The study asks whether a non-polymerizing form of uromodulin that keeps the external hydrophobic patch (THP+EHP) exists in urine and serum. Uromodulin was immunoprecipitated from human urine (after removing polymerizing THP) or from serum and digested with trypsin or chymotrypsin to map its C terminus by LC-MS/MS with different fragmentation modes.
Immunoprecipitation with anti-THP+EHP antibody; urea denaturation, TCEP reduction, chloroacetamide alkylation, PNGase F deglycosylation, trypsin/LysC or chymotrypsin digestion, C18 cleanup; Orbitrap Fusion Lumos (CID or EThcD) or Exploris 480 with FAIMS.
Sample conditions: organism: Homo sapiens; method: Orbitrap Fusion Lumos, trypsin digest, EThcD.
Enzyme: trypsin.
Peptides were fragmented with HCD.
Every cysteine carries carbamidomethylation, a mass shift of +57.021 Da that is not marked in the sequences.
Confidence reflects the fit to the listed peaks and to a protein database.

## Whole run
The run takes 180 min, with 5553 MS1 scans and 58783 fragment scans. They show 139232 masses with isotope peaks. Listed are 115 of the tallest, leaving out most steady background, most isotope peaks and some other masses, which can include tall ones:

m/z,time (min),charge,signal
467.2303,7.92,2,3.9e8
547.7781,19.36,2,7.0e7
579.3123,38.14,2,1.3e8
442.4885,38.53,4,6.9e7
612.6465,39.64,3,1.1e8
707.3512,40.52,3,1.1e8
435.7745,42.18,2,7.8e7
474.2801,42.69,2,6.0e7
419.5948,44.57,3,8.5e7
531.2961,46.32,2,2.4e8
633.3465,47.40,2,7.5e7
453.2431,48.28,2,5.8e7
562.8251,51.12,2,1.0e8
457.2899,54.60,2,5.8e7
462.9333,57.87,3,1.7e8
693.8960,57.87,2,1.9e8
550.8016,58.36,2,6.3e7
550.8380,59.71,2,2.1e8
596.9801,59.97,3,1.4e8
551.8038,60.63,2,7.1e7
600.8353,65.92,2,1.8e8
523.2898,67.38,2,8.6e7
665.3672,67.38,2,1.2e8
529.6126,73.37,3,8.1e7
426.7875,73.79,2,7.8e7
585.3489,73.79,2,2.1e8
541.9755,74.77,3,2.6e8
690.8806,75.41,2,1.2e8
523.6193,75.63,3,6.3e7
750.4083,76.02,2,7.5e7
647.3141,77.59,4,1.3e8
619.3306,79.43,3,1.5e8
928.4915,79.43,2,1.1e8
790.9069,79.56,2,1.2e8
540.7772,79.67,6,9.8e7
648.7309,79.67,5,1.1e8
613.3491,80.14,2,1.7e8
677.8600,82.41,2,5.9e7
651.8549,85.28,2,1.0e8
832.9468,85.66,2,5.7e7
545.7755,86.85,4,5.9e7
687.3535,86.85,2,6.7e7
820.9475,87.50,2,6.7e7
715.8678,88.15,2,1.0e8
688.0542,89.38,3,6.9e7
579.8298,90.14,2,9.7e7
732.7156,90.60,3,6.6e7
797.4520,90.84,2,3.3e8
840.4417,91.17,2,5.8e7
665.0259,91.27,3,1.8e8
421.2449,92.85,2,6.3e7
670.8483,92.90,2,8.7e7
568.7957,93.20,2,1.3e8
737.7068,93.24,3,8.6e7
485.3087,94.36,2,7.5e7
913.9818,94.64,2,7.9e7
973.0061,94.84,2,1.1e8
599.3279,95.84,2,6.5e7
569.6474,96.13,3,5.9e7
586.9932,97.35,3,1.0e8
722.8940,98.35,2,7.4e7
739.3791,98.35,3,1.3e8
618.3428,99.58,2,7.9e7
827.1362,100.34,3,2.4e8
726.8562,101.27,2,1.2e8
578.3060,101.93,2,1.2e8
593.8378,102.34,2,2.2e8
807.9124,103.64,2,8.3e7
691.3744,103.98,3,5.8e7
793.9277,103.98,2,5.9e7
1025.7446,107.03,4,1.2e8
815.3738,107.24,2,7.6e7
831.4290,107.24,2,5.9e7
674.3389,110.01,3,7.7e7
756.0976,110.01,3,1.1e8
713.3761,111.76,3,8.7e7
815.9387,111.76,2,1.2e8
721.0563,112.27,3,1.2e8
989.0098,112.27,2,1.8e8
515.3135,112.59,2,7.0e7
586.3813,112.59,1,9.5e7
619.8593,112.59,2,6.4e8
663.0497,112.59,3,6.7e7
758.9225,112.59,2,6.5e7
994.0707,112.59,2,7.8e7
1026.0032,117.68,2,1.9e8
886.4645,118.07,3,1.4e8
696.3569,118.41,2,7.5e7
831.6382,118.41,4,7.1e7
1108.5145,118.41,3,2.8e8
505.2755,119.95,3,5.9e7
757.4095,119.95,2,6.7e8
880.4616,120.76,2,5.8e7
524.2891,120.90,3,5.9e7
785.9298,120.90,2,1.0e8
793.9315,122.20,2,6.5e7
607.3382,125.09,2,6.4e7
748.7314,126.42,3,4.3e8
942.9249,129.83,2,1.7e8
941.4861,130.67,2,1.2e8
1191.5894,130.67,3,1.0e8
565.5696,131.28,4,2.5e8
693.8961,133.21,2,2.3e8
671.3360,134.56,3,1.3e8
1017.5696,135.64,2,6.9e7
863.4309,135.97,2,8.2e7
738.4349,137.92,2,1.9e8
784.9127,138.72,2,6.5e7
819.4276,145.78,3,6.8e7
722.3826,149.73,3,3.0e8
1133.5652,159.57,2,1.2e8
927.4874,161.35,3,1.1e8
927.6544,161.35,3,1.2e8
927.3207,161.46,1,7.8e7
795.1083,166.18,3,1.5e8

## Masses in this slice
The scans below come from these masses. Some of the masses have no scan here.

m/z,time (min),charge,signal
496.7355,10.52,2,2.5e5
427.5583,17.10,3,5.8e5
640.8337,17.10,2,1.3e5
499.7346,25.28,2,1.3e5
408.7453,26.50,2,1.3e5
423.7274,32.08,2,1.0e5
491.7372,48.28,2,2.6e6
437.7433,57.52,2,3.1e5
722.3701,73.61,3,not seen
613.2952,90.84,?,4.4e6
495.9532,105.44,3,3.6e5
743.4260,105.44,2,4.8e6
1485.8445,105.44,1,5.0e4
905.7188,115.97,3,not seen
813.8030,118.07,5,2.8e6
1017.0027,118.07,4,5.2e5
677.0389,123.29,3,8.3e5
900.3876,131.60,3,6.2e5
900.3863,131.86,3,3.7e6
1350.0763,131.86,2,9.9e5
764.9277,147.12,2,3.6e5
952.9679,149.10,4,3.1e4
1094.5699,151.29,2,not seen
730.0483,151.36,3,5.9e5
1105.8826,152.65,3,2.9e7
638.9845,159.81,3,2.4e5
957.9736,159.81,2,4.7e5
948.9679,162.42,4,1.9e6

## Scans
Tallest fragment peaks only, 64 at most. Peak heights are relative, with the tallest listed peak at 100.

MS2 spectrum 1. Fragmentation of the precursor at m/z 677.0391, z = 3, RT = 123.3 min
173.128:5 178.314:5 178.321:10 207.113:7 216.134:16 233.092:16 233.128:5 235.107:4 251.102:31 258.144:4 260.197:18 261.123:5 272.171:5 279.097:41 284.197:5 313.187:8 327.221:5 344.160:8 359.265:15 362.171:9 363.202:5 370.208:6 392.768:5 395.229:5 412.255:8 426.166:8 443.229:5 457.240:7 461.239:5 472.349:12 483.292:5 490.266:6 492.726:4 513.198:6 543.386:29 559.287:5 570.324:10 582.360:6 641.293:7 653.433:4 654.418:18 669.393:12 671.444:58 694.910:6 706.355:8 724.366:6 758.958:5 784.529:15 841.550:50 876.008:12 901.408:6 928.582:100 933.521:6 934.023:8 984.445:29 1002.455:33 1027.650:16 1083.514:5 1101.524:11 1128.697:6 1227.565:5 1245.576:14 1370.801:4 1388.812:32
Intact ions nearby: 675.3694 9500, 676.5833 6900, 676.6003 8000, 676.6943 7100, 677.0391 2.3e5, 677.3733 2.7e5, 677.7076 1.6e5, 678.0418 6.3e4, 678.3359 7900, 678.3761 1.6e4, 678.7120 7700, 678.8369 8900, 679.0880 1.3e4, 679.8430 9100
Leading candidate: YDFSKPYTVSGIQALVLK (near certain)
Assigned peaks: {"internal FS-CO": 207.113, "internal SK": 216.134, "internal PY-CO": 233.128, "internal FS": 235.107, "a2": 251.102, "internal SGI": 258.144, "y2": 260.197, "internal PY": 261.123, "b2": 279.097, "internal ALV": 284.197, "internal SKP": 313.187, "internal PYT-H2O": 344.160, "y3": 359.265, "internal PYT": 362.171, "internal FSK": 363.202, "internal GIQA": 370.208, "y7^2": 392.768, "internal QALV": 412.255, "b3": 426.166, "internal PYTV": 461.239, "y4": 472.349, "internal KPYT": 490.266, "b8-H2O^2": 492.726, "b4": 513.198, "y5": 543.386, "b5": 641.293, "y6-NH3": 654.418, "y6": 671.444, "y13^2": 694.910, "y14^2": 758.958, "y7": 784.529, "y8": 841.550, "y16^2": 876.008, "b7": 901.408, "y9": 928.582, "y17^2": 933.521, "y17^2 iso1": 934.023, "b8-H2O": 984.445, "b8": 1002.455, "y10": 1027.650, "b9-H2O": 1083.514, "b9": 1101.524, "y11": 1128.697, "b11-H2O": 1227.565, "b11": 1245.576, "y13-H2O": 1370.801, "y13": 1388.812}

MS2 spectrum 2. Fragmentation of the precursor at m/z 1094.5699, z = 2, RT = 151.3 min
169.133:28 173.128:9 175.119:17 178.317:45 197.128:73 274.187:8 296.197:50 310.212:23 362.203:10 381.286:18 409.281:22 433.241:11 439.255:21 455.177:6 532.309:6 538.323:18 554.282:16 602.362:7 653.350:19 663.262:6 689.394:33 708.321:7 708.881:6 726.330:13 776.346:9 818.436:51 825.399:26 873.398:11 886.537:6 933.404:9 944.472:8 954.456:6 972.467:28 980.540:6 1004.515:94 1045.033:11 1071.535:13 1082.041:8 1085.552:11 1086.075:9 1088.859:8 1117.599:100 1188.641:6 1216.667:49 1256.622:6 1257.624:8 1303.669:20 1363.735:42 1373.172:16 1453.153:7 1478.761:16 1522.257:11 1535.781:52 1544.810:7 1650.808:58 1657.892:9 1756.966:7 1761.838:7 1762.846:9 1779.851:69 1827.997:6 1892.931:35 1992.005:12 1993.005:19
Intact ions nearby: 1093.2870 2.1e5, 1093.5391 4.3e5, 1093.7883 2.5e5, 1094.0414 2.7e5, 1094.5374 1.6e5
Leading candidate: VPVIEDGDFVLWESNTIVR (near certain)
Assigned peaks: {"a2": 169.133, "y1": 175.119, "b2": 197.128, "y2": 274.187, "b3": 296.197, "internal PVI": 310.212, "a4": 381.286, "b4": 409.281, "internal PVIE": 439.255, "b5": 538.323, "internal PVIED": 554.282, "y5": 602.362, "b6": 653.350, "y6": 689.394, "y7": 818.436, "b8": 825.399, "a9": 944.472, "b9-H2O": 954.456, "b9": 972.467, "y8": 1004.515, "y18^2": 1045.033, "b10": 1071.535, "p-H2O^2": 1085.552, "y9": 1117.599, "y10": 1216.667, "y11": 1363.735, "y12": 1478.761, "y13": 1535.781, "y14": 1650.808, "y15-H2O": 1761.838, "y15-H2O iso1": 1762.846, "y15": 1779.851, "y16": 1892.931, "y17": 1992.005, "y17 iso1": 1993.005}

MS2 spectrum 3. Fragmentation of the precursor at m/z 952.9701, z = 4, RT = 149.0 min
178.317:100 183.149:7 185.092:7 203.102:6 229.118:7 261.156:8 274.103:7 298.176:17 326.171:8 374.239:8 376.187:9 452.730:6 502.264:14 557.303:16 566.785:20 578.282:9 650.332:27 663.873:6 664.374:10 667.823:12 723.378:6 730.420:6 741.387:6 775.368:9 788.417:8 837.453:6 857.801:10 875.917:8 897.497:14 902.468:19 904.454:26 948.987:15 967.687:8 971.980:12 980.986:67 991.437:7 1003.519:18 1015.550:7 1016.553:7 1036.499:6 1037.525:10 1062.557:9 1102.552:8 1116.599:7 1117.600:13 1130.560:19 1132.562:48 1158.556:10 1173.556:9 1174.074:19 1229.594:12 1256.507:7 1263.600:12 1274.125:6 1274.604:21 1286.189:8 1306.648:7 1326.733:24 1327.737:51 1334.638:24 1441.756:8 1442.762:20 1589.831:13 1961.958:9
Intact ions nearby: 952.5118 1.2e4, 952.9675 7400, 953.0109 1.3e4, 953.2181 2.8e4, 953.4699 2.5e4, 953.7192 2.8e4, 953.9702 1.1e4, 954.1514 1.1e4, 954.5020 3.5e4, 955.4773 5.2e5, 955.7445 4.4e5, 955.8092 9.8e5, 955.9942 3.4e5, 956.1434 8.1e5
Leading candidate: GRTELPSYVEMAQSGEIPLDTFITHTM(+15.99)GLEDINK (near certain)
Assigned peaks: {"internal PS": 185.092, "internal VE": 229.118, "y2": 261.156, "internal SGE": 274.103, "internal LPS": 298.176, "internal PLD": 326.171, "y3": 374.239, "b8^2": 452.730, "b9^2": 502.264, "b5": 557.303, "b10^2": 566.785, "y10-H2O^2": 578.282, "b12^2": 667.823, "b7-H2O": 723.378, "b7": 741.387, "b14^2": 775.368, "y7": 788.417, "y15^2": 875.917, "b8": 904.454, "y17-CH4SO^2": 948.987, "y17-H2O^2": 971.980, "y17^2": 980.986, "b9": 1003.519, "y9": 1036.499, "y18^2": 1037.525, "y20^2": 1130.560, "b10": 1132.562, "y10": 1173.556, "y21^2": 1174.074, "y22-NH3^2": 1229.594, "b11": 1263.600, "y11": 1274.604, "a12": 1306.648, "b12": 1334.638}

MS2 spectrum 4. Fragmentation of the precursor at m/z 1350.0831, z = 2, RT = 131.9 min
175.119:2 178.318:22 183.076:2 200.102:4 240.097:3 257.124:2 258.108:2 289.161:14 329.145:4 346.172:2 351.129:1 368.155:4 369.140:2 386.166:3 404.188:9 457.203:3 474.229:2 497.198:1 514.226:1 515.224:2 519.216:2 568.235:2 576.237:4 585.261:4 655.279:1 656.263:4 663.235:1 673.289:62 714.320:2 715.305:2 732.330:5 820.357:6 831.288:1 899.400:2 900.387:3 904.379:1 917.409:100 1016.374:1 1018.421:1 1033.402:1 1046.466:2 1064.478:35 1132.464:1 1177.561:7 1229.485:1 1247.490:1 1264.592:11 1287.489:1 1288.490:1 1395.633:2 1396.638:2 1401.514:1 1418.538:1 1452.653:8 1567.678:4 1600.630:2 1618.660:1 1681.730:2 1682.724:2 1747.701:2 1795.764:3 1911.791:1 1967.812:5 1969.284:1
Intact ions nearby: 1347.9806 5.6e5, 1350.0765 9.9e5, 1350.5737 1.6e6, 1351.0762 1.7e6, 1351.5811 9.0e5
Leading candidate: AQEQQFGDNNDGMSLFPFPGDDNR (very likely)
Assigned peaks: {"y1": 175.119, "b2-NH3": 183.076, "b2": 200.102, "internal QE-H2O": 240.097, "internal QQ": 257.124, "internal QE": 258.108, "y2": 289.161, "b3": 329.145, "internal QEQ-H2O": 368.155, "internal QEQ": 386.166, "y3": 404.188, "b4": 457.203, "internal QEQQ": 514.226, "y4": 519.216, "b5-NH3": 568.235, "y5": 576.237, "b5": 585.261, "y6-H2O": 655.279, "y6-NH3": 656.263, "y6": 673.289, "b6-H2O": 714.320, "b6-NH3": 715.305, "b6": 732.330, "y7": 820.357, "y8-H2O": 899.400, "y8-NH3": 900.387, "b8": 904.379, "y8": 917.409, "b9": 1018.421, "y9-H2O": 1046.466, "y9": 1064.478, "b10": 1132.464, "y10": 1177.561, "b11-H2O": 1229.485, "b11": 1247.490, "y11": 1264.592, "b12-NH3": 1287.489, "b12-NH3 iso1": 1288.490, "y12": 1395.633, "y12 iso1": 1396.638, "y13": 1452.653, "y14": 1567.678, "y15": 1681.730, "y15 iso1": 1682.724, "y16": 1795.764, "y18": 1967.812}

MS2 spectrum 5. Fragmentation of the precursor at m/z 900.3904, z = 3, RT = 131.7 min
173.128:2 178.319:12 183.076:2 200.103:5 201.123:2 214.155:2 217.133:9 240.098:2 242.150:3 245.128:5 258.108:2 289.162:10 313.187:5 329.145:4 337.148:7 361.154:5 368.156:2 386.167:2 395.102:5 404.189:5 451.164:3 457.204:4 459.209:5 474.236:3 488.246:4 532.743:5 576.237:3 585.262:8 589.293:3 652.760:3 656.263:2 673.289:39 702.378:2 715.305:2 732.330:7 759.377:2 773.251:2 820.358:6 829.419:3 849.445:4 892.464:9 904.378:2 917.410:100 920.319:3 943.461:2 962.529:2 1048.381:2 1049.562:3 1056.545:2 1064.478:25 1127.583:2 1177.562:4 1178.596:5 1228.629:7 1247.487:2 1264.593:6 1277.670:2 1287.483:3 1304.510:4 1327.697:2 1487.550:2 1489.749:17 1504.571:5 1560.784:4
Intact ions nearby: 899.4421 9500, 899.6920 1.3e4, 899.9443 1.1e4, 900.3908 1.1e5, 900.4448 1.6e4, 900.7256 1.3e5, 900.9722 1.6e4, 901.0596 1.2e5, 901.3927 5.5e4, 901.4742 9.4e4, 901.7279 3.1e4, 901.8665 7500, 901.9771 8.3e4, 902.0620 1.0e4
The same neutral mass as scan 4, in a different charge state and at about the same time. Recurring here: scan 4's y3, y5, y6, y7, y8, y9, y10 and y11.
Leading candidate: AQEQQFGDNNDGMSLFPFPGDDNR (near certain)
Assigned peaks: {"internal SL-CO": 173.128, "b2-NH3": 183.076, "b2": 200.103, "internal SL": 201.123, "internal FP-CO": 217.133, "internal QE-H2O": 240.098, "internal FP": 245.128, "internal QE": 258.108, "y2": 289.162, "b3": 329.145, "y6^2": 337.148, "internal QEQ-H2O": 368.156, "internal QEQ": 386.167, "y3": 404.189, "b4": 457.204, "y8^2": 459.209, "y9^2": 532.743, "y5": 576.237, "b5": 585.262, "y6-NH3": 656.263, "y6": 673.289, "b6-NH3": 715.305, "b6": 732.330, "y7": 820.358, "b8": 904.378, "y8": 917.410, "y9": 1064.478, "y10": 1177.562, "b11": 1247.487, "y11": 1264.593, "b12-NH3": 1287.483, "b12": 1304.510, "b14-H2O": 1504.571}

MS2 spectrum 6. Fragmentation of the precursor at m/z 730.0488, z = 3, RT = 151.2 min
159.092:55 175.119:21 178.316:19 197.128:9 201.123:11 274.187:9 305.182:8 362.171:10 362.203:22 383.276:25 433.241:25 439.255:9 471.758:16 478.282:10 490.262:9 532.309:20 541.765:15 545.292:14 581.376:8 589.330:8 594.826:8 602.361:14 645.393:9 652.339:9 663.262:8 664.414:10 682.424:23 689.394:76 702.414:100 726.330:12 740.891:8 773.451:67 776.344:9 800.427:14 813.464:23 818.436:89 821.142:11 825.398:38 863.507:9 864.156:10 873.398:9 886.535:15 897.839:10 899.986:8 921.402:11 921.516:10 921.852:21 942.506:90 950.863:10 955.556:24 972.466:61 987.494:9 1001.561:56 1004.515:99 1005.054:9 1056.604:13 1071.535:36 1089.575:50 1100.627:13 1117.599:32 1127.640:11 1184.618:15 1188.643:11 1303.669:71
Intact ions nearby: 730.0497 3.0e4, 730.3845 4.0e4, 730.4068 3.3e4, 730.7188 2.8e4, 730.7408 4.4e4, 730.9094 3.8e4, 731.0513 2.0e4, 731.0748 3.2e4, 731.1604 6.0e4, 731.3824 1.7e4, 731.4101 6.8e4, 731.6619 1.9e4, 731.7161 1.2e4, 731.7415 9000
The same neutral mass as scan 2, at another charge and at about the same time. Shared peaks include that scan's b10, y1, y2, y5, y6, y7, y8 and y9.
Leading candidate: VPVIEDGDFVLWESNTIVR (likely) / VPVIEDDGFVLWESNTIVR (long shot)
Assigned peaks for the first candidate: {"imm(W)": 159.092, "y1": 175.119, "b2": 197.128, "y2": 274.187, "internal DFV": 362.171, "internal PVIE": 439.255, "y5": 602.361, "y6": 689.394, "y7-H2O": 800.427, "y7": 818.436, "b8": 825.398, "b9": 972.466, "y8-NH3": 987.494, "y8": 1004.515, "b10": 1071.535, "y9": 1117.599, "b11": 1184.618}

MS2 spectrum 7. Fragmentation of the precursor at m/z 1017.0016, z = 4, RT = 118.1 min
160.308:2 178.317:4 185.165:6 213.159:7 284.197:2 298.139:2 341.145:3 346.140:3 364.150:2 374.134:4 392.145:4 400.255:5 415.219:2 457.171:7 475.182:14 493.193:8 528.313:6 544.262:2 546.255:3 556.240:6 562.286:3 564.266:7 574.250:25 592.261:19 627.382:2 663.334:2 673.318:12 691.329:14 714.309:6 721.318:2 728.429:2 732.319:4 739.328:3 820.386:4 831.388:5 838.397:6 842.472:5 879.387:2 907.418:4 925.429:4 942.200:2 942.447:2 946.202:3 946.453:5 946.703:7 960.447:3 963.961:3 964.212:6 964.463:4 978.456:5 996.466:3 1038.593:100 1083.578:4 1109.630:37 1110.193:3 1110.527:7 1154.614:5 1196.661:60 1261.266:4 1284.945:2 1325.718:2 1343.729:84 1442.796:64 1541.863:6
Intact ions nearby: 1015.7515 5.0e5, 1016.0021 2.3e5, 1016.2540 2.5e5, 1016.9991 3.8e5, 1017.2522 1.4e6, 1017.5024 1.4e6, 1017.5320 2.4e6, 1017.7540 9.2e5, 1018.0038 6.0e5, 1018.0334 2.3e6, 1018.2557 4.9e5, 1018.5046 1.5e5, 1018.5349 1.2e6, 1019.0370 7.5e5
Leading candidate: VIAPDQIGFCTSSKPDHYQYSFQQLATNTHQLLEK (toss-up)
Assigned peaks: {"a2": 185.165, "b2": 213.159, "b3": 284.197, "y32^4": 946.202, "y32^4 iso1": 946.453, "y32^4 iso2": 946.703, "y33^4": 963.961, "y33^4 iso1": 964.212, "y33^4 iso2": 964.463, "y9": 1083.578, "y28^3": 1110.193, "y28^3 iso1": 1110.527, "y10": 1154.614, "y32^3": 1261.266, "y33^3": 1284.945}
Likely also present: EFDTVVFSAPVNTVQGPVK [z=2] - b3 392.145, y4 400.255, b4 493.193, y5 528.313, b5 592.261, y6 627.382, b6 691.329, y7 728.429, b7 838.397, y8 842.472, b8 925.429, b9 996.466, y10 1038.593, y11 1109.630, y12 1196.661, y13 1343.729, y14 1442.796, y15 1541.863

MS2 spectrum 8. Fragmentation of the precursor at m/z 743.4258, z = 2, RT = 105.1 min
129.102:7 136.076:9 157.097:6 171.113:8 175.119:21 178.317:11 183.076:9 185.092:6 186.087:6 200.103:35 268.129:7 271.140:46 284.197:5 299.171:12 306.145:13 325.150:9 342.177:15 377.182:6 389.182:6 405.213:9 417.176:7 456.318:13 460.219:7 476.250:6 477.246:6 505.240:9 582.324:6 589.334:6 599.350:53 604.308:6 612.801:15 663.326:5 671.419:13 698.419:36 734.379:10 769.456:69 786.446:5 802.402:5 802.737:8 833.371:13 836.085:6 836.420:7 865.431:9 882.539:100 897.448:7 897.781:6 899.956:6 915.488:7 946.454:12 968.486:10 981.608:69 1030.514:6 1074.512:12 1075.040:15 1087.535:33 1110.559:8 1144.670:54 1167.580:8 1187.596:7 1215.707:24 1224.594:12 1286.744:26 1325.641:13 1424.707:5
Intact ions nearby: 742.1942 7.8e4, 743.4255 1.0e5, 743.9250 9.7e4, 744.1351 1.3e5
Leading candidate: AQAAYVLAVPVIDR (near certain)
Assigned peaks: {"imm(Y)": 136.076, "y1": 175.119, "b2-NH3": 183.076, "b2": 200.103, "b3": 271.140, "internal AAY": 306.145, "b4-NH3": 325.150, "b4": 342.177, "internal AAYV": 405.213, "a5": 477.246, "b5": 505.240, "y5-NH3": 582.324, "y5": 599.350, "b6": 604.308, "y6": 698.419, "y7": 769.456, "y8": 882.539, "y9": 981.608, "y10": 1144.670, "y11": 1215.707, "y12": 1286.744}
Likely also present: LGLPSTANAGGVHNLFVTHGDEDQAALLR [z=4] - b2 171.113, b3 284.197, y6 671.419, y7 786.446, y8 915.488, y9 1030.514, y10 1087.535, y11 1224.594, y12 1325.641, y13 1424.707

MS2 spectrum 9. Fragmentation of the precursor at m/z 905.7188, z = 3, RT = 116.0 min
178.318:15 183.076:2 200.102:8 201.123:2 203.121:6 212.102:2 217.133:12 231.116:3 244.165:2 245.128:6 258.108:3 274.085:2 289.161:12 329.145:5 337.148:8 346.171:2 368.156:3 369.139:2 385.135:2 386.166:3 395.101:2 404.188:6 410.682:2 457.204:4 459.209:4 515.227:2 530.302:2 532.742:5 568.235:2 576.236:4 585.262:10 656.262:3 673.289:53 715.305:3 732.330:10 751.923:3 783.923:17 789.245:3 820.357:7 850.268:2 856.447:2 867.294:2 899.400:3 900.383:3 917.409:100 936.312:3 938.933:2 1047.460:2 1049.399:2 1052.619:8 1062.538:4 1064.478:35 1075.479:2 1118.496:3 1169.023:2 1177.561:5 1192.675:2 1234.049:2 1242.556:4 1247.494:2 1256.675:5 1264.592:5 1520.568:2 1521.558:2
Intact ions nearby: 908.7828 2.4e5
Compared with scan 4, this peptide measures about 15.98 Da heavier. The peaks in common include scan 4's y3, y5, y6, y7, y8, y9, y10 and y11.
Leading candidate: AQEQQFGDNNDGM(+15.99)SLFPFPGDDNR (near certain)
Assigned peaks: {"b2-NH3": 183.076, "b2": 200.102, "internal SL": 201.123, "internal FP-CO": 217.133, "internal FP": 245.128, "internal QE": 258.108, "y2": 289.161, "b3": 329.145, "y6^2": 337.148, "internal QEQ-H2O": 368.156, "internal PGDD": 385.135, "internal QEQ": 386.166, "y3": 404.188, "y7^2": 410.682, "b4": 457.204, "y8^2": 459.209, "y9^2": 532.742, "b5-NH3": 568.235, "y5": 576.236, "b5": 585.262, "y6-NH3": 656.262, "y6": 673.289, "b6-NH3": 715.305, "b6": 732.330, "y7": 820.357, "y8-H2O": 899.400, "y8-NH3": 900.383, "y8": 917.409, "y9-NH3": 1047.460, "y9": 1064.478, "y10": 1177.561, "b11": 1247.494, "y11": 1264.592, "b14-H2O": 1520.568, "b14-NH3": 1521.558}

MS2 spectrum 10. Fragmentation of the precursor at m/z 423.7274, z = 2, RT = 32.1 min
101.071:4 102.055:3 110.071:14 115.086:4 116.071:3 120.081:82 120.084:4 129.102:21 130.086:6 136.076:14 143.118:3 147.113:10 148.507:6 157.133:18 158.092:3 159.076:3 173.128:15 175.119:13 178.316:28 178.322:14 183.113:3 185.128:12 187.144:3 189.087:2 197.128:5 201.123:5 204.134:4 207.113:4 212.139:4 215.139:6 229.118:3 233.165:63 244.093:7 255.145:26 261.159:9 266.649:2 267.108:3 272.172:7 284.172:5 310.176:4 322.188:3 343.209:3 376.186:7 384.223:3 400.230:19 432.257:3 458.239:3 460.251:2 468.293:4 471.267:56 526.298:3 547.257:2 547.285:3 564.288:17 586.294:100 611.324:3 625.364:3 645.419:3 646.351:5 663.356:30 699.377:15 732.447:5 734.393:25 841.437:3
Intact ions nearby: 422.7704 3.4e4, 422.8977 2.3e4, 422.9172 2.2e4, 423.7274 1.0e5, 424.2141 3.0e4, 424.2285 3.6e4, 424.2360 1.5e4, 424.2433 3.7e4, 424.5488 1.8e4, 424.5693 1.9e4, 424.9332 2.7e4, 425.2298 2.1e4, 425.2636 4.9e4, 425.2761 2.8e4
Leading candidate: FLDAGAPR (near certain)
Assigned peaks: {"imm(F)": 120.081, "y1-NH3": 158.092, "y1": 175.119, "internal LD-CO": 201.123, "internal LD": 229.118, "a2": 233.165, "internal DAG": 244.093, "y2-NH3": 255.145, "b2": 261.159, "y2": 272.172, "y3": 343.209, "b3": 376.186, "y4": 400.230, "y5": 471.267, "y6": 586.294, "y7": 699.377}

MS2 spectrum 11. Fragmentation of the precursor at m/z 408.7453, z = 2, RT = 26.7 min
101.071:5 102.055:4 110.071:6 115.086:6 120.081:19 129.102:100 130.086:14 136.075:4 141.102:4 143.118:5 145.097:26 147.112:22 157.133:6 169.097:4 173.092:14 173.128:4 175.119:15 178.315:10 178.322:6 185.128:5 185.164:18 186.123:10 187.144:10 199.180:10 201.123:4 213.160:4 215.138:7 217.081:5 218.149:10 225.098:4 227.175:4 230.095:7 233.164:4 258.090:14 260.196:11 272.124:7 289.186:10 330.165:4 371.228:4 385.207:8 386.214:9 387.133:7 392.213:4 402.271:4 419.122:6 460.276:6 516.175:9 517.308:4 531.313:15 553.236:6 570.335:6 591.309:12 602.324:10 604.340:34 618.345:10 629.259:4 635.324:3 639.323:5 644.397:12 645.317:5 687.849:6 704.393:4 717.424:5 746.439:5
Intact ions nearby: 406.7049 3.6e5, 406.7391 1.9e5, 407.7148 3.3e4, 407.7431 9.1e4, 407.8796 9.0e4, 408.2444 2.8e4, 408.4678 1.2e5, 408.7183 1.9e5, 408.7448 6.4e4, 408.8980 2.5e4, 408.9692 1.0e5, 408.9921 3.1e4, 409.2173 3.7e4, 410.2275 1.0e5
Leading candidate: TAIAAELK (near certain)
Assigned peaks: {"imm(E)": 102.055, "y1-H2O": 129.102, "y1-NH3": 130.086, "a2": 145.097, "y1": 147.112, "b2": 173.092, "y2": 260.196, "y3-H2O": 371.228, "y4": 460.276, "y5": 531.313, "y6": 644.397}

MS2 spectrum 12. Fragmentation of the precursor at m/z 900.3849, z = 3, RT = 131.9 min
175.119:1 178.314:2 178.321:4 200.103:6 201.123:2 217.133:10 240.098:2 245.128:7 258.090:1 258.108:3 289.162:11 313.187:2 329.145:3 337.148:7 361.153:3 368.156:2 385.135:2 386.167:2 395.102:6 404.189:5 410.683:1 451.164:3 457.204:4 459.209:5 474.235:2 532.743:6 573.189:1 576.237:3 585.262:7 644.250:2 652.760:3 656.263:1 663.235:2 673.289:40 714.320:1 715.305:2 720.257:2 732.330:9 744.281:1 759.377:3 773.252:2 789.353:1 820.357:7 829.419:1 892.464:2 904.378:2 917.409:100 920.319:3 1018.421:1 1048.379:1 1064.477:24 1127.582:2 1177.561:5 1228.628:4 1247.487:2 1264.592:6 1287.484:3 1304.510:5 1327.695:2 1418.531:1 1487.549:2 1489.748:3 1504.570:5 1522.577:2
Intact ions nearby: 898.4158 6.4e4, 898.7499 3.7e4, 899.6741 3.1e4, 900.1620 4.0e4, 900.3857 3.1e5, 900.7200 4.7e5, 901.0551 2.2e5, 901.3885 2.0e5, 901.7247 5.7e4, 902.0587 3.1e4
Same precursor as scan 5 and at about the same time. Shared peaks include scan 5's y6^2, y7, y8, y8^2, y9, y9^2, y10 and y11.
Leading candidate: AQEQQFGDNNDGMSLFPFPGDDNR (near certain)
Assigned peaks: {"y1": 175.119, "b2": 200.103, "internal SL": 201.123, "internal FP-CO": 217.133, "internal QE-H2O": 240.098, "internal FP": 245.128, "internal QE": 258.108, "y2": 289.162, "b3": 329.145, "y6^2": 337.148, "internal QEQ-H2O": 368.156, "internal PGDD": 385.135, "internal QEQ": 386.167, "y3": 404.189, "y7^2": 410.683, "b4": 457.204, "y8^2": 459.209, "y9^2": 532.743, "y5": 576.237, "b5": 585.262, "y6-NH3": 656.263, "y6": 673.289, "b6-H2O": 714.320, "b6-NH3": 715.305, "b6": 732.330, "b7": 789.353, "y7": 820.357, "b8": 904.378, "y8": 917.409, "b9": 1018.421, "y9": 1064.477, "y10": 1177.561, "b11": 1247.487, "y11": 1264.592, "b12-NH3": 1287.484, "b12": 1304.510, "b13-NH3": 1418.531, "b14-H2O": 1504.570, "b14": 1522.577}

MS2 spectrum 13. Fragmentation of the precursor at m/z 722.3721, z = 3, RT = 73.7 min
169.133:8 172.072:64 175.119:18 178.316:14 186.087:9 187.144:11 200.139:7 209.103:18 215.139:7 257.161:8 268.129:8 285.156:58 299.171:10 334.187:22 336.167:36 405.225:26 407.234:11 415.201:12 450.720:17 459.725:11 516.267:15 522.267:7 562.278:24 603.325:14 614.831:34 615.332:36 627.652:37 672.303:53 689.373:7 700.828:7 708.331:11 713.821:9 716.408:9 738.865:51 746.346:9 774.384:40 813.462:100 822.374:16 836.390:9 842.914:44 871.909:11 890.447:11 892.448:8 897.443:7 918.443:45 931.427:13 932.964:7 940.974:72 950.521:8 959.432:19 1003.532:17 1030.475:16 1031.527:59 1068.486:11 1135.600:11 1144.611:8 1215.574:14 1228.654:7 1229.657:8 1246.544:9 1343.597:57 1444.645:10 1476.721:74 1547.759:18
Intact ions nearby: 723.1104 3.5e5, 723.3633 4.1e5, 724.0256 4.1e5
Leading candidate: NGIPVHAPEDANHPLWIER (near certain)
Assigned peaks: {"b2": 172.072, "y1": 175.119, "internal AN": 186.087, "internal HA": 209.103, "a3": 257.161, "b3-NH3": 268.129, "b3": 285.156, "internal PVH": 334.187, "internal PVHA": 405.225, "y6^2": 407.234, "y4": 603.325, "y16^3": 627.652, "b7": 689.373, "y5": 716.408, "y12^2": 738.865, "y13^2": 774.384, "y6": 813.462, "y14^2": 842.914, "y15^2": 892.448, "y16^2": 940.974, "y7": 950.521, "y9": 1135.600, "b12": 1215.574, "y12": 1476.721, "y13": 1547.759}
Likely also present: TRPYNQSALIANITPSEAHNGEAFER [z=4] - y4 522.267, y6 708.331, y7 822.374, b8 918.443, y8 959.432, y9 1030.475, b9 1031.527, b10 1144.611, y11 1246.544, y12 1343.597, y13 1444.645

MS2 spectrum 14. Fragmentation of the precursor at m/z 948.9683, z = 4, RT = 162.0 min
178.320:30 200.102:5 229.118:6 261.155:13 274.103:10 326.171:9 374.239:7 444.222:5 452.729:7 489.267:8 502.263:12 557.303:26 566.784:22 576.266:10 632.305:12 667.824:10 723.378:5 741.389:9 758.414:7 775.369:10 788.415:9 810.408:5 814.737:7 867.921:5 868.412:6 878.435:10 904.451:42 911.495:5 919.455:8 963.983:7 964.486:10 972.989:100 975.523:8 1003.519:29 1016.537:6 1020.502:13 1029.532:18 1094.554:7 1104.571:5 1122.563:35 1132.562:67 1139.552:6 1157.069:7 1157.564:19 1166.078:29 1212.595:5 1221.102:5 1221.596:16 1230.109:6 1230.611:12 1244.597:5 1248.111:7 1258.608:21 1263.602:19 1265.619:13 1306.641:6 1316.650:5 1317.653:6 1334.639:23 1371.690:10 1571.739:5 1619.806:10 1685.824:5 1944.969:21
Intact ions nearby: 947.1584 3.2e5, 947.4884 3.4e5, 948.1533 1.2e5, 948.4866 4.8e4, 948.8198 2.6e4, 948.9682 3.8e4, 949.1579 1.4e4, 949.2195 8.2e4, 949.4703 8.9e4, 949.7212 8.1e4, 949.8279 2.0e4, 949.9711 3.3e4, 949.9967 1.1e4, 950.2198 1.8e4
Relative to scan 3, this peptide measures about 16.01 Da lighter. The peaks in common include that scan's b10^2, b11, b12, b12^2, b14^2, y2, y3 and y7. Shifted by that mass, divided by the ion's charge: that scan's y9 to 1020.502, y10 to 1157.564, y11 to 1258.608, y15^2 to 867.921, y17^2 to 972.989.
Leading candidate: GRTELPSYVEMAQSGEIPLDTFITHTMGLEDINK (near certain)
Assigned peaks: {"internal AQ": 200.102, "internal VE": 229.118, "y2": 261.155, "internal SGE": 274.103, "internal PLD": 326.171, "y3": 374.239, "b4": 444.222, "b8^2": 452.729, "y4": 489.267, "b9^2": 502.263, "b5": 557.303, "b10^2": 566.784, "internal PSYVE": 576.266, "b11^2": 632.305, "b12^2": 667.824, "b7-H2O": 723.378, "b7": 741.389, "b14^2": 775.369, "y7": 788.415, "y14^2": 810.408, "y15^2": 867.921, "b8": 904.451, "y8": 919.455, "y17-H2O^2": 963.983, "y17-H2O^2 iso1": 964.486, "y17^2": 972.989, "a9": 975.523, "b9": 1003.519, "y9": 1020.502, "y18^2": 1029.532, "a10": 1104.571, "y20^2": 1122.563, "b10": 1132.562, "y10-H2O": 1139.552, "y21-H2O^2": 1157.069, "y10": 1157.564, "y21^2": 1166.078, "y22-H2O^2": 1221.102, "y22-NH3^2": 1221.596, "y22^2": 1230.109, "y22^2 iso1": 1230.611, "y11": 1258.608, "b11": 1263.602, "y23^2": 1265.619, "a12": 1306.641, "b12": 1334.639, "y12": 1371.690, "y14": 1619.806, "y17": 1944.969}

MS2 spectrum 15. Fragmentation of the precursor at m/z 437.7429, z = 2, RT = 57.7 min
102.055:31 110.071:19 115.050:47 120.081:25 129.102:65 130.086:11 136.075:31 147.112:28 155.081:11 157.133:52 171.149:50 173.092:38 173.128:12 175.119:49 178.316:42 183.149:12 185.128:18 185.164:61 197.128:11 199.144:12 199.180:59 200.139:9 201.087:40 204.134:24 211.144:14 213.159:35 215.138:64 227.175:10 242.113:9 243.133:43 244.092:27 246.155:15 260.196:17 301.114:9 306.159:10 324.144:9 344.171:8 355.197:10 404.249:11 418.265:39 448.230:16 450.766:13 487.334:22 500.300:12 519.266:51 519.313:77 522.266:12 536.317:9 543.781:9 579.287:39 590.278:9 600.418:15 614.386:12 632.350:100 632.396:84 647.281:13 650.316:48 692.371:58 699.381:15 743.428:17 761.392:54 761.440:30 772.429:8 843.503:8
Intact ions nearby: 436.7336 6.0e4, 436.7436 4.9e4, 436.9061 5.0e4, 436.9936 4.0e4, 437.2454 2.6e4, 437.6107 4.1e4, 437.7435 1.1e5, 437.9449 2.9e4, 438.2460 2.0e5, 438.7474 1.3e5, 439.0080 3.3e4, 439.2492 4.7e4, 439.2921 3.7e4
Leading candidate: IEIASWR (near certain)
Assigned peaks: {"imm(E)": 102.055, "y1": 175.119, "a2": 215.138, "b2": 243.133, "y2-NH3": 344.171, "y3": 448.230, "y4": 519.266, "y5": 632.350, "y6": 761.392}

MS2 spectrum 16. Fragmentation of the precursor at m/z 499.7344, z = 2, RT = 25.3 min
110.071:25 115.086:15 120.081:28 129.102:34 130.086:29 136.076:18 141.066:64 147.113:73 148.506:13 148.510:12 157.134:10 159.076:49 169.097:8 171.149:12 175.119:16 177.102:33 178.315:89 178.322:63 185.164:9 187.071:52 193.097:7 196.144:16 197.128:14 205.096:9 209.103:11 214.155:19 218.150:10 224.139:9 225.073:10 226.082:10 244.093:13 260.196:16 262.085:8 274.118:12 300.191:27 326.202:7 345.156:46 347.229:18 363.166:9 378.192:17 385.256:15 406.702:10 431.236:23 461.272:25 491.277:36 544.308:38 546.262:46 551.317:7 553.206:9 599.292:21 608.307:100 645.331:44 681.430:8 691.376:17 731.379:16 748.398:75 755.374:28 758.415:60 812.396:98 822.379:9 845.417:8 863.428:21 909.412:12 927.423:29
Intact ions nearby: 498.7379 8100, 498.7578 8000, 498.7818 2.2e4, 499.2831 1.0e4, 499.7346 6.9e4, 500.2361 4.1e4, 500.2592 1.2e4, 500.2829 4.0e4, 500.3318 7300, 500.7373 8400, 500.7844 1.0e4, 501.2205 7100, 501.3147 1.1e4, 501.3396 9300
Leading candidate: ADGFM(+15.99)NSLK (near certain)
Assigned peaks: {"imm(F)": 120.081, "y1-H2O": 129.102, "y1-NH3": 130.086, "y1": 147.113, "a2": 159.076, "b2": 187.071, "b3-H2O": 226.082, "b3": 244.093, "y2": 260.196, "y3": 347.229, "y6^2": 378.192, "y7^2": 406.702, "y4": 461.272, "y5-CH4SO": 544.308, "y5": 608.307, "y6-CH4SO": 691.376, "y7-CH4SO": 748.398, "y6": 755.374, "y7": 812.396, "y8-CH4SO": 863.428, "y8-H2O": 909.412, "y8": 927.423}

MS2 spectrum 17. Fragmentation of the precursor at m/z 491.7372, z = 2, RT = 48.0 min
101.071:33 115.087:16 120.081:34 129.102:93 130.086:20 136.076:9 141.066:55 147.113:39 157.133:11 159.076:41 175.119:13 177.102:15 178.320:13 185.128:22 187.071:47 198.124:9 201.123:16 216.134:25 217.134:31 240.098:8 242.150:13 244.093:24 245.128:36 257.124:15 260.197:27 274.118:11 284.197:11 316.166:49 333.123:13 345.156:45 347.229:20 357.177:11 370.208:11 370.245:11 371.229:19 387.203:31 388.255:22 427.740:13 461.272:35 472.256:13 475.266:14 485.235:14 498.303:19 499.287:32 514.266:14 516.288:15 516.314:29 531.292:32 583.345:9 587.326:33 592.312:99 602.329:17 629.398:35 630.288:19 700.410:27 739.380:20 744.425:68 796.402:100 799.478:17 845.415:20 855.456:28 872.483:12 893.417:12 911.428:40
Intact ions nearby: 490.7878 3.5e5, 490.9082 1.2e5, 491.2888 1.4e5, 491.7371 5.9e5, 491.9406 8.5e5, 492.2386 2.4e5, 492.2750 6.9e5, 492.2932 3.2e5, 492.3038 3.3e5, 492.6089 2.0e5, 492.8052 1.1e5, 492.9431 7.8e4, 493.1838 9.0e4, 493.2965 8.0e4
Relative to scan 16, this peptide measures about 15.99 Da lighter. The peaks in common include scan 16's b2, b3, y1, y2, y3 and y4. Shifted by that mass: scan 16's y5 to 592.312, y6 to 739.380, y7 to 796.402, y8 to 911.428.
Leading candidate: ADGFMNSLK (near certain)
Assigned peaks: {"imm(F)": 120.081, "y1-H2O": 129.102, "y1-NH3": 130.086, "y1": 147.113, "a2": 159.076, "b2": 187.071, "b3": 244.093, "y2": 260.197, "internal MNS": 333.123, "y3": 347.229, "y4": 461.272, "y5": 592.312, "y6": 739.380, "y7": 796.402, "y8-H2O": 893.417, "y8": 911.428}
Likely also present: SKPFAAQDLQQLK [z=3] - b2 216.134, y3 388.255, y4 516.314, b5 531.292, b6 602.329, y5 629.398, y6 744.425, b8 845.415, y7 872.483

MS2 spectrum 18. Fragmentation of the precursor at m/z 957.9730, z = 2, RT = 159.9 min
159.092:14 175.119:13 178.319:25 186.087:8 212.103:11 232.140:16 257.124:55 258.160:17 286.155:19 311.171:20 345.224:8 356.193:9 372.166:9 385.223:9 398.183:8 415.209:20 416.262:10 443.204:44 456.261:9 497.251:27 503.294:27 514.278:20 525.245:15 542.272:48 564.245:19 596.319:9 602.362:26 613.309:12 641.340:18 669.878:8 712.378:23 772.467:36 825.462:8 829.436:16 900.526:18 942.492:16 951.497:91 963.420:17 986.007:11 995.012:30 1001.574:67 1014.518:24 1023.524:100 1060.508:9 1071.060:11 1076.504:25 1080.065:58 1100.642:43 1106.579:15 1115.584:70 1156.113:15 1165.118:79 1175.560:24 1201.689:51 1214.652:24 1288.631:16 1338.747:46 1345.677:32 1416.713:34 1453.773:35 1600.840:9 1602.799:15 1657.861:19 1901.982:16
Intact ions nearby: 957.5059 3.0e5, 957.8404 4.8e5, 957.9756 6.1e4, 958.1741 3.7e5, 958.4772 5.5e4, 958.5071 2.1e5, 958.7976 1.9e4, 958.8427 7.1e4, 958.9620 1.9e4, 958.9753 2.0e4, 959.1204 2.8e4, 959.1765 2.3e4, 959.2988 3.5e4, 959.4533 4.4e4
Leading candidate: NPTWAGLVLAMDELNDR (very likely)
Assigned peaks: {"imm(W)": 159.092, "y1": 175.119, "b2": 212.103, "y8": 963.420, "y9": 1076.504, "y12": 1345.677, "y13": 1416.713, "y14": 1602.799}
Likely also present: AGQWVVAIGSPFGFDHTVTQGIVSAIGR [z=3] - y2 232.140, b3 257.124, y3 345.224, y4 416.262, b4 443.204, y5 503.294, b5 542.272, y6 602.362, b6 641.340, b7 712.378, y8 772.467, b8 825.462, y9 900.526, y10 1001.574, y11 1100.642, y12 1201.689, y13 1338.747, y14 1453.773, y15 1600.840, y16 1657.861, y18 1901.982

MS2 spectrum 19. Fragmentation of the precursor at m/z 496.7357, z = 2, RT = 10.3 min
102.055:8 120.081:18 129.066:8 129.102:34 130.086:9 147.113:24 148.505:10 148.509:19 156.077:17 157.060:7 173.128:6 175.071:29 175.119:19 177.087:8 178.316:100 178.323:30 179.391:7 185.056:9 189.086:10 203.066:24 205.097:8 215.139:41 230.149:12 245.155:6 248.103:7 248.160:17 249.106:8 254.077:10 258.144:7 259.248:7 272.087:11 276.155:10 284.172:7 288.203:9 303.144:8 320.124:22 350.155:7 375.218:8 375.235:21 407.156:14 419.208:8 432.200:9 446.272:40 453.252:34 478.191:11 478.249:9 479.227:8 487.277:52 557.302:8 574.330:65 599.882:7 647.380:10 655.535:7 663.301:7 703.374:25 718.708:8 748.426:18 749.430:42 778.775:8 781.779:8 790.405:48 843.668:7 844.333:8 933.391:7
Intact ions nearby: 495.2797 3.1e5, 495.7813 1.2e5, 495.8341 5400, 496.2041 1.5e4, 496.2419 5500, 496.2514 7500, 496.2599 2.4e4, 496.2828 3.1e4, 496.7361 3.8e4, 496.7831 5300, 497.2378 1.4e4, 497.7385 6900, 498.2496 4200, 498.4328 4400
Leading candidate: DSSEQASIR (near certain)
Assigned peaks: {"imm(E)": 102.055, "a2": 175.071, "y1": 175.119, "b2-H2O": 185.056, "b2": 203.066, "b3-H2O": 272.087, "y2": 288.203, "y3": 375.235, "y4": 446.272, "y5-NH3": 557.302, "y5": 574.330, "y6": 703.374, "y7": 790.405}

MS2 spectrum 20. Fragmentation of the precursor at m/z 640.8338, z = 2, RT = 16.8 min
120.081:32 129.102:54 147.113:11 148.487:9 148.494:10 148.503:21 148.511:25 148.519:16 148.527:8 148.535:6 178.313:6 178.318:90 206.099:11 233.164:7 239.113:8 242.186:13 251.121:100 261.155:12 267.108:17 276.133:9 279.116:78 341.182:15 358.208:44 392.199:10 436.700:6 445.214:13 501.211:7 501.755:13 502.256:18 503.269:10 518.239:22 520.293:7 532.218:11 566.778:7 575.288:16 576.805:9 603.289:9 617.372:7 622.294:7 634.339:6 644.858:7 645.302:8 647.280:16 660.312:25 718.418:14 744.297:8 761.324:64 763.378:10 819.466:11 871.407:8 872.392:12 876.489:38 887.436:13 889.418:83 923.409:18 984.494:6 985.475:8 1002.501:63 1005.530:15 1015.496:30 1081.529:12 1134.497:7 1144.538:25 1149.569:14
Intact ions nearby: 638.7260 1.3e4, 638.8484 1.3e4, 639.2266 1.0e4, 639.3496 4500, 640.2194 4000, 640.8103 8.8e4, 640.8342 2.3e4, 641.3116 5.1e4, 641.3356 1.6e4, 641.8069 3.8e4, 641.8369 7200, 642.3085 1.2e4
Leading candidate: AGFEGTTNISRK (near certain)
Assigned peaks: {"imm(F)": 120.081, "y1-H2O": 129.102, "y1": 147.113, "b3": 276.133, "y9^2": 503.269, "y10^2": 576.805, "y5": 617.372, "y6": 718.418, "y7": 819.466, "y8": 876.489, "y9": 1005.530}

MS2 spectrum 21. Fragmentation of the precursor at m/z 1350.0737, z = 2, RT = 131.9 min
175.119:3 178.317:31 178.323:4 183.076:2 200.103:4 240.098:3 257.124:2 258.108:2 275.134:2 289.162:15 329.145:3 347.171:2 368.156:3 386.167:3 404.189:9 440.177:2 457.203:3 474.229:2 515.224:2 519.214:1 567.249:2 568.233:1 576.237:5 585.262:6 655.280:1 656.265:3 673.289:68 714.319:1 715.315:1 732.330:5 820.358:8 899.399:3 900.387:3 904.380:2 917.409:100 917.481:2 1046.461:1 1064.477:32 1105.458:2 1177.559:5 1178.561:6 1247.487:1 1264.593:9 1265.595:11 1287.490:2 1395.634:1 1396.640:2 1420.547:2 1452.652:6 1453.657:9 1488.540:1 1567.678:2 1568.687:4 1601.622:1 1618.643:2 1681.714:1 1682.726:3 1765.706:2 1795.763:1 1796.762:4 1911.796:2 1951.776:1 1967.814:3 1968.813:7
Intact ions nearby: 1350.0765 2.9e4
Same neutral mass as scan 12, at another charge and at about the same time. Recurring here: scan 12's y3, y5, y6, y7, y8, y9, y10 and y11.
Leading candidate: AQEQQFGDNNDGMSLFPFPGDDNR (near certain)
Assigned peaks: {"y1": 175.119, "b2-NH3": 183.076, "b2": 200.103, "internal QE-H2O": 240.098, "internal QQ": 257.124, "internal QE": 258.108, "y2": 289.162, "b3": 329.145, "internal QEQ-H2O": 368.156, "internal QEQ": 386.167, "y3": 404.189, "b4-NH3": 440.177, "b4": 457.203, "y4": 519.214, "b5-H2O": 567.249, "b5-NH3": 568.233, "y5": 576.237, "b5": 585.262, "y6-H2O": 655.280, "y6-NH3": 656.265, "y6": 673.289, "b6-H2O": 714.319, "b6": 732.330, "y7": 820.358, "y8-H2O": 899.399, "y8-NH3": 900.387, "b8": 904.380, "y8": 917.409, "y9-H2O": 1046.461, "y9": 1064.477, "y10": 1177.559, "y10 iso1": 1178.561, "b11": 1247.487, "y11": 1264.593, "y11 iso1": 1265.595, "b12-NH3": 1287.490, "y12": 1395.634, "y12 iso1": 1396.640, "y13": 1452.652, "y13 iso1": 1453.657, "y14": 1567.678, "b15-NH3": 1618.643, "y15": 1681.714, "b16-NH3": 1765.706, "y16": 1795.763, "y18": 1967.814}

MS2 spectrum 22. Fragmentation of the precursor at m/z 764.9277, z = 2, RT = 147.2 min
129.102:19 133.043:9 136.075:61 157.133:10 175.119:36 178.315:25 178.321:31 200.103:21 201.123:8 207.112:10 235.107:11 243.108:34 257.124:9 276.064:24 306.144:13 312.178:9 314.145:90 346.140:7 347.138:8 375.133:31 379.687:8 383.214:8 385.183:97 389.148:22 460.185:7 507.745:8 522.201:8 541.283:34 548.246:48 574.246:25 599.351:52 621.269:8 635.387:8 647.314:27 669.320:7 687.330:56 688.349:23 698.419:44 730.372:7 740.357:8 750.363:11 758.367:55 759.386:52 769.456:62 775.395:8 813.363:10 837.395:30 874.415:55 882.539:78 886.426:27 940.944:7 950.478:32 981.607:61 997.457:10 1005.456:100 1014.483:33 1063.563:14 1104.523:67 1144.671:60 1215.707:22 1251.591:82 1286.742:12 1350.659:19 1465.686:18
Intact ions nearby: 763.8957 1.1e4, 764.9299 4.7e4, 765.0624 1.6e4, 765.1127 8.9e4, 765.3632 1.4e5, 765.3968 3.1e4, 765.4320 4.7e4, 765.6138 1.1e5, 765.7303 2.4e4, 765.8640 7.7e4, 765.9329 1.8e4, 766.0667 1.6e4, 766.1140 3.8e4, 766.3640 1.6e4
Against scan 8, the neutral mass is about 43.00 Da heavier. Recurring here: scan 8's y5, y6, y7, y8, y9, y10, y11 and y12. Moved by the same mass: that scan's b2 to 243.108, b3 to 314.145, b4 to 385.183, b5 to 548.246, b6 to 647.314.
Leading candidate: (+43.01)-AQAAYVLAVPVIDR (very likely)
Assigned peaks: {"imm(Y)": 136.075, "y1": 175.119, "internal QA": 200.103, "internal AY-CO": 207.112, "internal AY": 235.107, "b2": 243.108, "internal AAY": 306.144, "b3": 314.145, "b4": 385.183, "b5": 548.246, "y5": 599.351, "b6": 647.314, "y6": 698.419, "y7": 769.456, "y8": 882.539, "y9": 981.607, "y10": 1144.671, "y11": 1215.707, "y12": 1286.742}

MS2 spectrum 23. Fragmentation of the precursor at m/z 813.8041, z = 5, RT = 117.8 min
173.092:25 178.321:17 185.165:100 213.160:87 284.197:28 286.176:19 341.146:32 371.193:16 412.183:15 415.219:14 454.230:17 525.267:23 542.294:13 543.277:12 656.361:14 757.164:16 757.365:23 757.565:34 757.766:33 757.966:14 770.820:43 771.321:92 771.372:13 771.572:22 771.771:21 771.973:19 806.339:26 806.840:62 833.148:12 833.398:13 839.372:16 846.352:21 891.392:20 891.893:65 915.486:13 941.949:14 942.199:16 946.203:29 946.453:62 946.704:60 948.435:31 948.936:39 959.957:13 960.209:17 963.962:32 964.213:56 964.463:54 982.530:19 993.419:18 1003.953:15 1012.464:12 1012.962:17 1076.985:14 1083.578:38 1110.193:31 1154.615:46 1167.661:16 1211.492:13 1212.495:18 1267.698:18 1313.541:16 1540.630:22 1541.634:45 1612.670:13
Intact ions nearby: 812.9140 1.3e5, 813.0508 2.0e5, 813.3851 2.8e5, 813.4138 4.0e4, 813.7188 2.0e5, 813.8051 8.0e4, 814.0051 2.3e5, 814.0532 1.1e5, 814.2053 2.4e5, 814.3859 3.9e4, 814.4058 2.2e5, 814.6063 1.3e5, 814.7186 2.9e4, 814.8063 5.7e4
Leading candidate: VIAPDQIGFCTSSKPDHYQYSFQQLATNTHQLLEK (toss-up)
Assigned peaks: {"a2": 185.165, "b2": 213.160, "b3": 284.197, "internal PDQ": 341.146, "internal APDQ": 412.183, "internal PDQI": 454.230, "y9^2": 542.294, "y32^5": 757.164, "y32^5 iso1": 757.365, "y32^5 iso2": 757.565, "y32^5 iso3": 757.766, "y33^5": 771.372, "y33^5 iso1": 771.572, "y33^5 iso2": 771.771, "y33^5 iso3": 771.973, "y8": 982.530, "y9": 1083.578, "y28^3": 1110.193, "y10": 1154.615, "y11": 1267.698}
Likely also present: TAIEQLGIAPMTSMFSCGTHER [z=3] - b2 173.092, b3 286.176, b4 415.219, b5 543.277, b6 656.361, y7 846.352, y8 993.419, y10 1211.492, y13 1540.630

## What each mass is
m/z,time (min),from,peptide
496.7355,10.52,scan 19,DSSEQASIR
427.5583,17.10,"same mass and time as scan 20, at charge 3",AGFEGTTNISRK
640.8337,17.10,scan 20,AGFEGTTNISRK
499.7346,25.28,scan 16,ADGFM(+15.99)NSLK
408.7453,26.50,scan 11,TAIAAELK
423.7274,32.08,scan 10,FLDAGAPR
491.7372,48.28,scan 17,ADGFMNSLK
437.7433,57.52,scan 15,IEIASWR
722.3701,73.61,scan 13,NGIPVHAPEDANHPLWIER
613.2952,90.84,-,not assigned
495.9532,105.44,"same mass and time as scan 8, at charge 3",AQAAYVLAVPVIDR
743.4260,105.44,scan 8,AQAAYVLAVPVIDR
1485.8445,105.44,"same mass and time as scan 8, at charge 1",AQAAYVLAVPVIDR
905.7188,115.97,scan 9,AQEQQFGDNNDGM(+15.99)SLFPFPGDDNR
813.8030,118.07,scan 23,VIAPDQIGFCTSSKPDHYQYSFQQLATNTHQLLEK (uncertain)
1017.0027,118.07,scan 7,VIAPDQIGFCTSSKPDHYQYSFQQLATNTHQLLEK (uncertain)
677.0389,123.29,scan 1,YDFSKPYTVSGIQALVLK
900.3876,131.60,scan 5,AQEQQFGDNNDGMSLFPFPGDDNR
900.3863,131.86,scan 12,AQEQQFGDNNDGMSLFPFPGDDNR
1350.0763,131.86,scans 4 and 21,AQEQQFGDNNDGMSLFPFPGDDNR
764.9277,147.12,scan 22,(+43.01)-AQAAYVLAVPVIDR
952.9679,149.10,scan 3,GRTELPSYVEMAQSGEIPLDTFITHTM(+15.99)GLEDINK
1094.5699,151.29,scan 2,VPVIEDGDFVLWESNTIVR
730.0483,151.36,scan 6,VPVIEDGDFVLWESNTIVR (uncertain)
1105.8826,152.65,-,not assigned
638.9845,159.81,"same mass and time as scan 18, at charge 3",NPTWAGLVLAMDELNDR
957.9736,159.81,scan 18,NPTWAGLVLAMDELNDR
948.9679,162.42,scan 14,GRTELPSYVEMAQSGEIPLDTFITHTMGLEDINK